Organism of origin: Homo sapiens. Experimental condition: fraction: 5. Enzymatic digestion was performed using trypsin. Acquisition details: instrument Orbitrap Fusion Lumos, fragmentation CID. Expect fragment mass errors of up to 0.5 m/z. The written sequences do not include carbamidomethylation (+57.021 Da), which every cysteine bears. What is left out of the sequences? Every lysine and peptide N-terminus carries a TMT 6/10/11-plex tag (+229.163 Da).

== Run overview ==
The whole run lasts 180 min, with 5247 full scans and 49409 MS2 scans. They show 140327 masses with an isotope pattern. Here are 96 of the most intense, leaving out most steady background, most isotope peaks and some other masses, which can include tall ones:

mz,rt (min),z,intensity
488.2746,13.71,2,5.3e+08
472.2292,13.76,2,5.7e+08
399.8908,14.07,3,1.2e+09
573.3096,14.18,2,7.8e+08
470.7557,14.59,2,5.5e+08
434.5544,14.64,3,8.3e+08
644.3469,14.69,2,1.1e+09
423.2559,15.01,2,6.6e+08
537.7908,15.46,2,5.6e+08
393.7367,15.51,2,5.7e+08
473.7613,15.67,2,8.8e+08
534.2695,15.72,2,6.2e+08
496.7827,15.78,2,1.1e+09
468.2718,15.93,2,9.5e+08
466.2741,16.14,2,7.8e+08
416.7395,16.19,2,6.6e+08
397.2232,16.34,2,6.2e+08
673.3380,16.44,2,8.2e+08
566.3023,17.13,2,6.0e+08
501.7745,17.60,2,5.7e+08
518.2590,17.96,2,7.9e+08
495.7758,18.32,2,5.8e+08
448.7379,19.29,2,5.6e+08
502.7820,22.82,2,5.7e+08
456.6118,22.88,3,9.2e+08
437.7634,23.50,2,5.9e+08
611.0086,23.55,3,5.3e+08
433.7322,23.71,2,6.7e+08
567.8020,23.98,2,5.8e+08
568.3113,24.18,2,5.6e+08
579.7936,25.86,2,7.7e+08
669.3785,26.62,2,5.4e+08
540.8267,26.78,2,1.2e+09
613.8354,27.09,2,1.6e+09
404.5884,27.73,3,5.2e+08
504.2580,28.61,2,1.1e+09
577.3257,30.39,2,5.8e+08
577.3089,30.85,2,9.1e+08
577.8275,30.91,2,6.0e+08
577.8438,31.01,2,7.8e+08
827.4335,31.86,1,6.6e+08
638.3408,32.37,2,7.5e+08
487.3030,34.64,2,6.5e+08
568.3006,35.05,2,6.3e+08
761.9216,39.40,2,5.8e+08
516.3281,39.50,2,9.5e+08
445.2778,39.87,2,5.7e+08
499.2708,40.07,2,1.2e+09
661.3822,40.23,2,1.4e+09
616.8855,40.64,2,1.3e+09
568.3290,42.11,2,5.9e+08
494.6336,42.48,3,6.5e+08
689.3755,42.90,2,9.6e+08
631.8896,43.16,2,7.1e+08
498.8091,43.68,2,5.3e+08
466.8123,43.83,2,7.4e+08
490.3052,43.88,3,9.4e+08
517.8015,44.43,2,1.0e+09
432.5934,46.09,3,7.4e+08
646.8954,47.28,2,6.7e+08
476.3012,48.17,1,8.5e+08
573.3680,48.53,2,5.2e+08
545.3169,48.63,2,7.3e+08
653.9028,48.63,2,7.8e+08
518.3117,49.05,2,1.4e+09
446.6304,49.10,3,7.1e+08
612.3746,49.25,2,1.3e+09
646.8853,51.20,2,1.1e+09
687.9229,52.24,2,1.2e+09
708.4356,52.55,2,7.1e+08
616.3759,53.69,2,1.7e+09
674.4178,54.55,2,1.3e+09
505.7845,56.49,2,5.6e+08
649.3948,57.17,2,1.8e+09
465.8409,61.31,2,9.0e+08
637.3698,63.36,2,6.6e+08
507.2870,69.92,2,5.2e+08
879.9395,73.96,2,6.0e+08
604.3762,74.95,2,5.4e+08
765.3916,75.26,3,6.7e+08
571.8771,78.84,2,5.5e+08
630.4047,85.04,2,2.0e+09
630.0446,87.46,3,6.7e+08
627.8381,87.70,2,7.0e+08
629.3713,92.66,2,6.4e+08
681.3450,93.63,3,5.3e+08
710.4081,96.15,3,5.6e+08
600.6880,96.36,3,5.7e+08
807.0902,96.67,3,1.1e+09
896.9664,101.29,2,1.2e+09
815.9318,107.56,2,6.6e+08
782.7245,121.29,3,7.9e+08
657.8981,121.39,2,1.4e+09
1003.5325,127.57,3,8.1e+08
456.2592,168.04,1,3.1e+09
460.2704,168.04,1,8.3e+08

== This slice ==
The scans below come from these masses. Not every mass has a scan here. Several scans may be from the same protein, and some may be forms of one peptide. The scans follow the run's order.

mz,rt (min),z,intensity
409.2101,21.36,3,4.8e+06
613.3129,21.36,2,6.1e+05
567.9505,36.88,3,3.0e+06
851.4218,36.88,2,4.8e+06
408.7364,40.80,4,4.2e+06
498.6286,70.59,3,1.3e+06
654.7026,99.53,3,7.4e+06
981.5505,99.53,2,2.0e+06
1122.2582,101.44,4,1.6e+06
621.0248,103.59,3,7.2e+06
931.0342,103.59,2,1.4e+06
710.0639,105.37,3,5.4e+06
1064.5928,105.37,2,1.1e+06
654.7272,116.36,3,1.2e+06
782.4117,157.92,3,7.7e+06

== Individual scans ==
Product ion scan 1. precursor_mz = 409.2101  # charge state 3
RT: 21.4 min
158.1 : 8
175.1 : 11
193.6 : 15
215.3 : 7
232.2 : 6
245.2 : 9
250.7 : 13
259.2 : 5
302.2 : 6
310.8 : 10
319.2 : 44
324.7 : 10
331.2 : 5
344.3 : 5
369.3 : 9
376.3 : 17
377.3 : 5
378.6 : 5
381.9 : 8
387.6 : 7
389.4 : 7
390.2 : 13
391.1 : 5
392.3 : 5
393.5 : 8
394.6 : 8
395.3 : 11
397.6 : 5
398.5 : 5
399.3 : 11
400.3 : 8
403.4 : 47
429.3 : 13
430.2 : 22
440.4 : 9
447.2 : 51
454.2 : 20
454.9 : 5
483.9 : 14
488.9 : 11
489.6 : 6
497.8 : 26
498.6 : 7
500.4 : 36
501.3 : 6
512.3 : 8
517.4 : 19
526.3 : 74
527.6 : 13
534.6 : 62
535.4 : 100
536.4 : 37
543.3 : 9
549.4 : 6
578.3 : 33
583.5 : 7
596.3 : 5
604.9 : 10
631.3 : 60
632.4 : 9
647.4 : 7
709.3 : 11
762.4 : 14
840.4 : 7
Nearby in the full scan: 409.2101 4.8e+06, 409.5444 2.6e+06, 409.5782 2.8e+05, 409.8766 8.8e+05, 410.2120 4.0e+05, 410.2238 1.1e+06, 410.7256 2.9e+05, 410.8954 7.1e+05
Best match: RMMMQSGR
Assignment confidence: 99%
Fragment ions: y1 +R at 175.1 | y2 +G at 232.2 | y3 +S at 319.2 | y4 +Q at 447.2 | y5 +M at 578.3 | y6 +M at 709.3 | y7 +M at 840.4 | b1++ +R at 193.6 | b2 +M at 517.4 | b2++ at 259.2 | b3++ +M at 324.7 | b4++ +M at 390.2 | b5++ +Q at 454.2 | b6++ +S at 497.8 | b7++ +G at 526.3 | y3-NH3 at 302.2 | b2-NH3 at 500.4 | b3-NH3 at 631.3 | b6-H2O++ at 488.9 | prec-H2O+++ at 403.4 | b2-NH3 isotope at 501.3 | b3-NH3 isotope at 632.4

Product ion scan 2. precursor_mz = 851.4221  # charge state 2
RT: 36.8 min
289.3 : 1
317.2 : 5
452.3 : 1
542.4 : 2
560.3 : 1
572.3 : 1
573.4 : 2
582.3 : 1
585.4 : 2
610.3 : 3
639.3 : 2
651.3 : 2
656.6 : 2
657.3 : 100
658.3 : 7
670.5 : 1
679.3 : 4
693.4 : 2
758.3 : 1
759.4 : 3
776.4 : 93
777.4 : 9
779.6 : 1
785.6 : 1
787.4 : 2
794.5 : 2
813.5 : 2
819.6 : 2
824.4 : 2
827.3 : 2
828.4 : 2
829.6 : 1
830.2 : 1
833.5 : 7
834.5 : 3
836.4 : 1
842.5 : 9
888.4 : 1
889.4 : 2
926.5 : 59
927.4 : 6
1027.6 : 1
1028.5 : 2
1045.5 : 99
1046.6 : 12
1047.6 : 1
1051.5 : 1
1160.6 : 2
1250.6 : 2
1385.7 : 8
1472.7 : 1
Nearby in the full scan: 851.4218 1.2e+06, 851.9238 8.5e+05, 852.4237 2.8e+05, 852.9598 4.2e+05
Best match: SPQDPGDPVQYNR
Assignment confidence: 99%
Fragment ions: y5 at 679.3 | y6 +P at 776.4 | y9 +PGD at 1045.5 | y12++ +PQD at 693.4 | b1 +S at 317.2 | b4 +PQD at 657.3 | b7 +PGD at 926.5 | y6-NH3 at 759.4 | b4-H2O at 639.3 | prec-H2O++ at 842.5 | b4 isotope at 658.3 | y6 isotope at 777.4 | b7 isotope at 927.4 | y9 isotope at 1046.6

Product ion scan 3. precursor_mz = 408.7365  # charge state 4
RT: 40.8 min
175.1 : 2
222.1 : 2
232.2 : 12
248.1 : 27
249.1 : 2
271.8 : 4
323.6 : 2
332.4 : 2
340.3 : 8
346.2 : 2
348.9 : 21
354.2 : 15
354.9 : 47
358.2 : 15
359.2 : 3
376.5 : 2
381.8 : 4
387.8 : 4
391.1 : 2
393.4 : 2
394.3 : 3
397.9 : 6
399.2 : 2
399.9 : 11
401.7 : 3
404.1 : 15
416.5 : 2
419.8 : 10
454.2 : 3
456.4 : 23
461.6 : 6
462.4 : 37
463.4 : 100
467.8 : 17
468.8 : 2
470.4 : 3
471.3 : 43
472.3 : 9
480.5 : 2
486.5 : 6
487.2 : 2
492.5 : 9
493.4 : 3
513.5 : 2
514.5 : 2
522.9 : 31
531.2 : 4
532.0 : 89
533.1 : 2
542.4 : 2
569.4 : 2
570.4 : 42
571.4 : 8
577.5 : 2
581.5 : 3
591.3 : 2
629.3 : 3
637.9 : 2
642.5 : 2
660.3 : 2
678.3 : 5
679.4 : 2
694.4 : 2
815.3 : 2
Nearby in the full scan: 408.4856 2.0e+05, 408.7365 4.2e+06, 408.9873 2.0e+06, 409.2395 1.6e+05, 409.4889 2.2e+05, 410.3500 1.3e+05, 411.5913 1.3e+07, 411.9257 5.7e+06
Best match: unknown

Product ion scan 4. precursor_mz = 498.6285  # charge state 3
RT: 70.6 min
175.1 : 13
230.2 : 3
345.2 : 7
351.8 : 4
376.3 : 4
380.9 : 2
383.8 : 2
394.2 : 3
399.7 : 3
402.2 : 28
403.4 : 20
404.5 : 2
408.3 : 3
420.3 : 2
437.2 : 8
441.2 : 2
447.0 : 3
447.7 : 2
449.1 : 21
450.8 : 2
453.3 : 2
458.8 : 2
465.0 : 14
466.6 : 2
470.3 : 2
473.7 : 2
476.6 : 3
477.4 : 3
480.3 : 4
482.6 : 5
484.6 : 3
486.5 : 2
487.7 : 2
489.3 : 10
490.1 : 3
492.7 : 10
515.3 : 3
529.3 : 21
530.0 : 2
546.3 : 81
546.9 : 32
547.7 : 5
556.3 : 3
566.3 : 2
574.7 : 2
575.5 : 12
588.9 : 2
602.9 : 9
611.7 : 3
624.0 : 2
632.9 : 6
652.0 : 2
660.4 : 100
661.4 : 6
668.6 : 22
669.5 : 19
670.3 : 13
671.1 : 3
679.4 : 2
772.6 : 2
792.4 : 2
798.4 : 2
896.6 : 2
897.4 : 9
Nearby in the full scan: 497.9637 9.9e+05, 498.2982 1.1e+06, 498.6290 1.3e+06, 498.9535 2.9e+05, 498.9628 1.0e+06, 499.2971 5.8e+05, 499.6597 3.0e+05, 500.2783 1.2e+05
Best match: DKLLEFDR
Assignment confidence: 50%
Next best: DKILEFDR [50%]
The I/L forms fit the peaks equally well.
Fragment ions for the first candidate: y1 +R at 175.1 | y3 +FD at 437.2 | y5 +LE at 679.4 | y6 +L at 792.4 | y7++ +K at 575.5 | b1 +D at 345.2 | b4++ +KLL at 465.0 | b5++ +E at 529.3 | b6++ +F at 602.9 | b7++ +D at 660.4 | prec-H2O+++ at 492.7

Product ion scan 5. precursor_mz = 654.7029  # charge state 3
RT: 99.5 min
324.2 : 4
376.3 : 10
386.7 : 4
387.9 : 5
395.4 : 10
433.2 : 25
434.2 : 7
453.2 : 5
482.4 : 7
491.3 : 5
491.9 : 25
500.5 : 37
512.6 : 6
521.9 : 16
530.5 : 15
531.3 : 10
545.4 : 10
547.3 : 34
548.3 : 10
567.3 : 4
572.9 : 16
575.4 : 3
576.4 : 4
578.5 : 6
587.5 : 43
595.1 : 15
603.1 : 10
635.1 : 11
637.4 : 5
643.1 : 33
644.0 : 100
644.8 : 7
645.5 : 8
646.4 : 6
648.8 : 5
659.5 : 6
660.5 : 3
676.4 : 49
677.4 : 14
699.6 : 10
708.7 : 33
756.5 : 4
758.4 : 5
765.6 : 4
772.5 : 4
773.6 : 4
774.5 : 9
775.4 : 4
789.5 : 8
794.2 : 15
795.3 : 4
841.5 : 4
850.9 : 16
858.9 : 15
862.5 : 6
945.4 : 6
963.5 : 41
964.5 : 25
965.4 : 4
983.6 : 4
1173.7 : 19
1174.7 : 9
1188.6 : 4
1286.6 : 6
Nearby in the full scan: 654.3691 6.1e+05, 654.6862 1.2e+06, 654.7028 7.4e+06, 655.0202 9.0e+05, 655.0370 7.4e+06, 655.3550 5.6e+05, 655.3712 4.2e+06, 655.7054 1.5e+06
Best match: FVVDGDTPLIENGK
Assignment confidence: 99%
Fragment ions: y1 +K at 376.3 | y2 +G at 433.2 | y3 +N at 547.3 | y4 +E at 676.4 | y5 +I at 789.5 | y5++ at 395.4 | y7++ +PL at 500.5 | b3 +FVV at 575.4 | b6 +DGD at 862.5 | b7 +T at 963.5 | b7++ at 482.4 | b9 +PL at 1173.7 | b9++ at 587.5 | b10 +I at 1286.6 | b10++ at 644.0 | b11++ +E at 708.7 | b12++ +N at 765.6 | b13++ +G at 794.2 | y5-NH3 at 772.5 | y7-H2O++ at 491.3 | b8-H2O++ at 521.9 | b9-H2O++ at 578.5 | b10-H2O++ at 635.1 | b11-H2O++ at 699.6 | b12-H2O++ at 756.5 | y2 isotope at 434.2 | y3 isotope at 548.3 | y4 isotope at 677.4 | b7 isotope at 964.5 | b9 isotope at 1174.7

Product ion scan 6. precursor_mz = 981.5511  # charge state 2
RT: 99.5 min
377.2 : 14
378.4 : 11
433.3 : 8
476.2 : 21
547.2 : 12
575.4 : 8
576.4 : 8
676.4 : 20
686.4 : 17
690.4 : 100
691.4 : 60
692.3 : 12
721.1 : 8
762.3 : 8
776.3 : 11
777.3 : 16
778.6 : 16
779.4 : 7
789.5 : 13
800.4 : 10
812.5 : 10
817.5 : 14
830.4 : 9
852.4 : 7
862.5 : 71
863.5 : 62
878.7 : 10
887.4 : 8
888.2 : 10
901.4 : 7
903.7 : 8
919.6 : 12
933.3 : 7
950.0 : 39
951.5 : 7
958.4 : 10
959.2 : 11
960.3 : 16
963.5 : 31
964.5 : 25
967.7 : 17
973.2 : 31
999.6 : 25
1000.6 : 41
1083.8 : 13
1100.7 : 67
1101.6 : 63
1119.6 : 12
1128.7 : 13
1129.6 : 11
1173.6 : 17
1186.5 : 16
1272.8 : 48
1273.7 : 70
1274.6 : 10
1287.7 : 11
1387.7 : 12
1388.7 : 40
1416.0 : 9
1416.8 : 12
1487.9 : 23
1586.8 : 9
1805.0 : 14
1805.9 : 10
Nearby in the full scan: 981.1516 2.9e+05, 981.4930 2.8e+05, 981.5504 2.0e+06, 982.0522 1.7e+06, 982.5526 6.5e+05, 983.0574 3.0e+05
Same neutral mass as scan 5, in a different charge state and at about the same time. Shared peaks include scan 5's b3, b6, b7, b9, y2, y4 and y5.
Best match: FVVDGDTPLIENGK
Assignment confidence: 99%
Fragment ions: y2 +GK at 433.3 | y4 +EN at 676.4 | y5 +I at 789.5 | y7 +PL at 999.6 | y8 +T at 1100.7 | y10 +GD at 1272.8 | y11 +D at 1387.7 | b1 +F at 377.2 | b2 +V at 476.2 | b3 +V at 575.4 | b4 +D at 690.4 | b6 +GD at 862.5 | b7 +T at 963.5 | b9 +PL at 1173.6 | b13 at 1586.8 | y3 or a3 at 547.2

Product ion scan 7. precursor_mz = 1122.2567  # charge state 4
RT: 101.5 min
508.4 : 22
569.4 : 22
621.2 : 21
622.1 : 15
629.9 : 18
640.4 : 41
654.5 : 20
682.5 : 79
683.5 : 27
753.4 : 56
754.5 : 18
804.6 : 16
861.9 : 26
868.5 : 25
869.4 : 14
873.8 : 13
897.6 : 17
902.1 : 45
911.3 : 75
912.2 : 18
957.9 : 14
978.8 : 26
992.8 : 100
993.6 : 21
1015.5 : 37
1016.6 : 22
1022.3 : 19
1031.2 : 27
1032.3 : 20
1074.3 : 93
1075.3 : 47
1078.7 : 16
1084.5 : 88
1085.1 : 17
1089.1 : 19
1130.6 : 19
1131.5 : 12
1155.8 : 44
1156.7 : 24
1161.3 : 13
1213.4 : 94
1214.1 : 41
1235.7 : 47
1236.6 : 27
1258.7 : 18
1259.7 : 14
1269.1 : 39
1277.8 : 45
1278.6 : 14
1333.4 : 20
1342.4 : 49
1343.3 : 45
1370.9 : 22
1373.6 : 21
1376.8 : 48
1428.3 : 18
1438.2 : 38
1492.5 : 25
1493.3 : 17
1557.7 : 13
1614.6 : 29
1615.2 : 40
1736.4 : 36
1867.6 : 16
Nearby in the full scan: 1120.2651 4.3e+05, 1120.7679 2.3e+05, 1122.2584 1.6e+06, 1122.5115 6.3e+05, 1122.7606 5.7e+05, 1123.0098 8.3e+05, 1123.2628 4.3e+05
Best match: EPLLPPEDDTRDN[Deamidated]VYYYDEEGGGEEDQDFDLSQLHR
Assignment confidence: 65%
Fragment ions: y5 at 640.4 | y6 +L at 753.4 | y7 +D at 868.5 | y8 +F at 1015.5 | y8++ at 508.4 | y9 +D at 1130.6 | y10 +Q at 1258.7 | y10++ at 629.9 | y11 +D at 1373.6 | y16++ at 902.1 | y18++ +EE at 1031.2 | y22++ at 1333.4 | y27+++ at 1084.5 | y35+++ at 1376.8 | b3 +EPL at 569.4 | b4 +L at 682.5 | b9 at 1235.7 | b12++ +TRD at 804.6 | b13++ +N[Deamidated] at 861.9 | b18++ at 1213.4 | b19++ +E at 1277.8 | b20++ +E at 1342.4 | b23++ +GGG at 1428.3 | b24++ +E at 1492.5 | b25++ +E at 1557.7 | b28++ +DQD at 1736.4 | b30++ +FD at 1867.6 | b35+++ at 1438.2 | a4 at 654.5 | y32+++ or b19-H2O++ at 1269.1 | b4 isotope at 683.5 | y6 isotope at 754.5 | y7 isotope at 869.4 | y8 isotope at 1016.6 | y9 isotope at 1131.5 | b9 isotope at 1236.6 | y10 isotope at 1259.7

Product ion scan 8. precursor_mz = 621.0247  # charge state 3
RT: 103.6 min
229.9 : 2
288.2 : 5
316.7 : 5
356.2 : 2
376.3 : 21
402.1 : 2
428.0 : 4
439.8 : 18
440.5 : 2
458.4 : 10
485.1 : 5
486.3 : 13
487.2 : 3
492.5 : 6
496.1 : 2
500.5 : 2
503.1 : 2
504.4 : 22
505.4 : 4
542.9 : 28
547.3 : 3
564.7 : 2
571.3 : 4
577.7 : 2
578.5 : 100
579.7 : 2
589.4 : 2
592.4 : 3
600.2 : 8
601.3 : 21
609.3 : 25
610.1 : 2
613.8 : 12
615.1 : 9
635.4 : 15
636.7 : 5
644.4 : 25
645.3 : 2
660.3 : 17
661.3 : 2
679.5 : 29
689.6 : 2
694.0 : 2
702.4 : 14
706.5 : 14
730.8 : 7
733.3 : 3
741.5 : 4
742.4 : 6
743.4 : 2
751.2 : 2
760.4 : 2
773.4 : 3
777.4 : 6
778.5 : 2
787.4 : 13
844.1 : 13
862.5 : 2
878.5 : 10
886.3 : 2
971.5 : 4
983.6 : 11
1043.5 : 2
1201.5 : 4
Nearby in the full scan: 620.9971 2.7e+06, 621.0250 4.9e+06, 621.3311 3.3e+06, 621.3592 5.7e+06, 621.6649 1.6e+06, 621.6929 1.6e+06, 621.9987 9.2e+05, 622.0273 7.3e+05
Best match: SPQSLSAAIAAMQK
Assignment confidence: 99%
Fragment ions: y1 +K at 376.3 | y2 +Q at 504.4 | y3 +M at 635.4 | y4 +A at 706.5 | y5 +A at 777.4 | y11++ at 660.3 | b5 at 742.4 | b8 +SAA at 971.5 | b9++ +I at 542.9 | b10++ +A at 578.5 | b11++ +A at 613.8 | b12++ +M at 679.5 | y5-NH3 at 760.4 | b8++ or y2-H2O at 486.3 | prec-H2O+++ at 615.1 | y2 isotope at 505.4 | b5 isotope at 743.4 | y5 isotope at 778.5

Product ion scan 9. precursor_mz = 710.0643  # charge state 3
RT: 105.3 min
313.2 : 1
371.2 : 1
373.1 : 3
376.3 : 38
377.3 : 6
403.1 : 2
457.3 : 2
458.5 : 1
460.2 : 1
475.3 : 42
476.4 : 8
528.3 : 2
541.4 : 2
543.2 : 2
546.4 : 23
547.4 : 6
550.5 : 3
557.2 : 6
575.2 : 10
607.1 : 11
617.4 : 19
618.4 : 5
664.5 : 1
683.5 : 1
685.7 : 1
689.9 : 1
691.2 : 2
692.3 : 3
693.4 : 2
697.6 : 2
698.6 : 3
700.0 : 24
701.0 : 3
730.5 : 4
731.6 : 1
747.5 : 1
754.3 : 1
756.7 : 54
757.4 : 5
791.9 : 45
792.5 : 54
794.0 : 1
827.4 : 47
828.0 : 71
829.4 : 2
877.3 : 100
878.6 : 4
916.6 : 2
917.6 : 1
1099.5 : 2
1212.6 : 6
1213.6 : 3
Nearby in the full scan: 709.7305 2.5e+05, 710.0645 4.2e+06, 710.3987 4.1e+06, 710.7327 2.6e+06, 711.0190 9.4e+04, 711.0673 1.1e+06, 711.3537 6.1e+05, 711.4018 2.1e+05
Best match: QANPNSEEIWLAAVK
Assignment confidence: 99%
Fragment ions: y1 +K at 376.3 | y2 +V at 475.3 | y3 +A at 546.4 | y4 +A at 617.4 | y5 +L at 730.5 | y6 +W at 916.6 | b5 at 754.3 | b8 +SEE at 1099.5 | b8++ at 550.5 | b9 +I at 1212.6 | b9++ at 607.1 | b10++ +W at 700.0 | b11++ +L at 756.7 | b12++ +A at 791.9 | b13++ +A at 827.4 | b14++ +V at 877.3 | y2-H2O at 457.3 | y1 isotope at 377.3 | y2 isotope at 476.4 | y3 isotope at 547.4 | y4 isotope at 618.4 | y5 isotope at 731.6 | y6 isotope at 917.6 | b9 isotope at 1213.6

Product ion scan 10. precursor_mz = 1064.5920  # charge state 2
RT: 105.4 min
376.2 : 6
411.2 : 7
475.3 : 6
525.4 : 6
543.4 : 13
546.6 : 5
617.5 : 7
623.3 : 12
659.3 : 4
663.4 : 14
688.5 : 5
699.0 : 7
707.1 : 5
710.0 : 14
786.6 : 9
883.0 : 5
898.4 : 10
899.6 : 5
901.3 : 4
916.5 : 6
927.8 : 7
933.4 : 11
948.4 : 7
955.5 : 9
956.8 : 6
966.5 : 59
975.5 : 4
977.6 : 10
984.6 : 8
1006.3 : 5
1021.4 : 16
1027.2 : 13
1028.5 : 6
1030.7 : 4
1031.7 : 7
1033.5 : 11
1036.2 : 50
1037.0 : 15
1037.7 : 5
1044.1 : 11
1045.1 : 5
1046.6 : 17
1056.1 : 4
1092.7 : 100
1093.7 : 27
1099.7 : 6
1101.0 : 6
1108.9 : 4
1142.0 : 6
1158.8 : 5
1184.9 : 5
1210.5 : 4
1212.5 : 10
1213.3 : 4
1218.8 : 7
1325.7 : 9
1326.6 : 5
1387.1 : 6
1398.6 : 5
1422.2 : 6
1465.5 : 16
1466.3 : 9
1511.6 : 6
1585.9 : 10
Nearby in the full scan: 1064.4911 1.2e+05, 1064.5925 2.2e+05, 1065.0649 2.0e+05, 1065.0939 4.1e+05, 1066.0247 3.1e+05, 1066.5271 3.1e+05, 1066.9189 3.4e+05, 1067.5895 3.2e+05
Same neutral mass as scan 9, at another charge and at about the same time. Shared peaks include that scan's b8, b9, y1, y2, y3, y4 and y6.
Best match: QANPNSEEIWLAAVK
Assignment confidence: 90%
Fragment ions: y1 +K at 376.2 | y2 +V at 475.3 | y3 +A at 546.6 | y4 +A at 617.5 | y6 +WL at 916.5 | y8 +EI at 1158.8 | y12 at 1585.9 | b3 +QAN at 543.4 | b8 at 1099.7 | b9 +I at 1212.5 | b10 +W at 1398.6 | b11 +L at 1511.6 | y6-H2O at 898.4 | b2-H2O at 411.2 | b3-H2O at 525.4 | b4-NH3 at 623.3

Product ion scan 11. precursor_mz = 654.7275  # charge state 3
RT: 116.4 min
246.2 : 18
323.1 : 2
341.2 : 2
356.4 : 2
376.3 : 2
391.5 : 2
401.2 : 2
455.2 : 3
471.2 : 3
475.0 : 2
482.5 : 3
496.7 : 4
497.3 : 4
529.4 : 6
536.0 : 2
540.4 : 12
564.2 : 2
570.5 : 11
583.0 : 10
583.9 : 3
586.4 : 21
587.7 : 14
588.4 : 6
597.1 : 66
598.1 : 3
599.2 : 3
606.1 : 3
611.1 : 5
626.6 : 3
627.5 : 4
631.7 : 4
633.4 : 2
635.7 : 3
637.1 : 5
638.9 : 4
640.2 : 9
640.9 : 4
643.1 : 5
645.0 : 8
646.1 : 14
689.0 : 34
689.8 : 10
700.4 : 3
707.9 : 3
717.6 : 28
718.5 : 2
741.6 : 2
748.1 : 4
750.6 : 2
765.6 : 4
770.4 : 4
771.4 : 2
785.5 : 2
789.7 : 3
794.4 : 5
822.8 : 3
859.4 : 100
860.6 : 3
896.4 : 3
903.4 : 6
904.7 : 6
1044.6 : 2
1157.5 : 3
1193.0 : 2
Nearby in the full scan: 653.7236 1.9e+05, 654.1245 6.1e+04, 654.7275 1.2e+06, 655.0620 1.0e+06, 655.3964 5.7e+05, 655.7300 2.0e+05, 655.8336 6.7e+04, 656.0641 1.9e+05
Best match: RVPLSPLSLLAGPADAR
Assignment confidence: 99%
Fragment ions: y2 +AR at 246.2 | y5 +PAD at 529.4 | y6 +G at 586.4 | y8 +LA at 770.4 | b8++ at 540.4 | b9 +L at 1193.0 | b9++ at 597.1 | b11++ +LA at 689.0 | b12++ +G at 717.6 | b15++ +PAD at 859.4 | y8 isotope at 771.4

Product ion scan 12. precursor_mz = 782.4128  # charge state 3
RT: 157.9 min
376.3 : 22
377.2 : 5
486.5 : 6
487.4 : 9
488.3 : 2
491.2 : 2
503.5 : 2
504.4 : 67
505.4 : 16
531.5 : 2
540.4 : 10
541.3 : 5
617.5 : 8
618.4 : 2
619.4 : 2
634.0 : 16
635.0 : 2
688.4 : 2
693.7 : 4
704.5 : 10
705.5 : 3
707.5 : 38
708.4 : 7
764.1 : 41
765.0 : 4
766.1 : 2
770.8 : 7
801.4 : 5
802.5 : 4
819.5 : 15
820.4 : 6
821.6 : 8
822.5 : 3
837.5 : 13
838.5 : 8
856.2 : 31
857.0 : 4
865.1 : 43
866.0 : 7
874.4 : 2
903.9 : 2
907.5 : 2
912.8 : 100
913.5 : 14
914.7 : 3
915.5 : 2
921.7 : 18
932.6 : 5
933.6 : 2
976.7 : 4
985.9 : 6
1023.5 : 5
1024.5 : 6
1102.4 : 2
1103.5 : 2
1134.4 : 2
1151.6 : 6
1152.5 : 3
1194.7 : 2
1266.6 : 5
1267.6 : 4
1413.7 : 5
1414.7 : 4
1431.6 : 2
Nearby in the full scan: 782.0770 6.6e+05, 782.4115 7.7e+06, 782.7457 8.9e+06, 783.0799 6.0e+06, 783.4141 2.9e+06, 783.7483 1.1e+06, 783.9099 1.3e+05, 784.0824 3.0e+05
Best match: FYPAEWQDFLDSLQK
Assignment confidence: 99%
Fragment ions: y1 +K at 376.3 | y2 +Q at 504.4 | y3 +L at 617.5 | y4 +S at 704.5 | y6 +LD at 932.6 | y8 +DF at 1194.7 | b4 at 708.4 | b5 +E at 837.5 | b6 +W at 1023.5 | b7 +Q at 1151.6 | b8 +D at 1266.6 | b8++ at 634.0 | b9 +F at 1413.7 | b9++ at 707.5 | b10++ +L at 764.1 | b11++ +D at 821.6 | b12++ +S at 865.1 | b13++ +L at 921.7 | y2-NH3 at 487.4 | y5-H2O at 801.4 | b12-H2O++ at 856.2 | b13-H2O++ at 912.8 | b2 or y7++ at 540.4 | y2-NH3 isotope at 488.3 | y2 isotope at 505.4 | y3 isotope at 618.4 | y4 isotope at 705.5 | b5 isotope at 838.5 | y6 isotope at 933.6 | b7 isotope at 1152.5 | b8 isotope at 1267.6 | b9 isotope at 1414.7

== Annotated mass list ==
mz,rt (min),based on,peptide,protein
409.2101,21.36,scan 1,RMMMQSGR,SLC25A5 (or a close relative)
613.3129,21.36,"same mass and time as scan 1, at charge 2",RMMMQSGR,SLC25A5 (or a close relative)
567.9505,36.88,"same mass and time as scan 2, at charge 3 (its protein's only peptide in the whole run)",SPQDPGDPVQYNR,MLPH (rests on one peptide)
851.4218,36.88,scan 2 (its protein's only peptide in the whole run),SPQDPGDPVQYNR,MLPH (rests on one peptide)
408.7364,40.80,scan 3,unassigned,-
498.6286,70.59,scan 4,DKLLEFDR (I or L uncertain),MYO1D (or a close relative)
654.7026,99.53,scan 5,FVVDGDTPLIENGK,MYO1D
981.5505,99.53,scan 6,FVVDGDTPLIENGK,MYO1D
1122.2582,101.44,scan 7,EPLLPPEDDTRDN[Deamidated]VYYYDEEGGGEEDQDFDLSQLHR (uncertain),"CDH1, if the peptide is right"
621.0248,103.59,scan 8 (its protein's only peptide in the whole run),SPQSLSAAIAAMQK,MMP14 (rests on one peptide)
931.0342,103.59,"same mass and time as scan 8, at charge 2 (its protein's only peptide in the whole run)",SPQSLSAAIAAMQK,MMP14 (rests on one peptide)
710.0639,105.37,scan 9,QANPNSEEIWLAAVK,PRPF6
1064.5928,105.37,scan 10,QANPNSEEIWLAAVK,PRPF6
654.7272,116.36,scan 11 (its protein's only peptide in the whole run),RVPLSPLSLLAGPADAR,CRTC2 (rests on one peptide)
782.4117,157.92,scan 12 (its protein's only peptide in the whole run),FYPAEWQDFLDSLQK,NOP16 (rests on one peptide)

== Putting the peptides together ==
- Scans 4, 5 and 6: 2 peptides of Unconventional myosin-Id (MYO1D, O94832). These scans cover residues 282-295 and 494-501 of its 1006 residues. 1 of the peptides could also come from a close relative.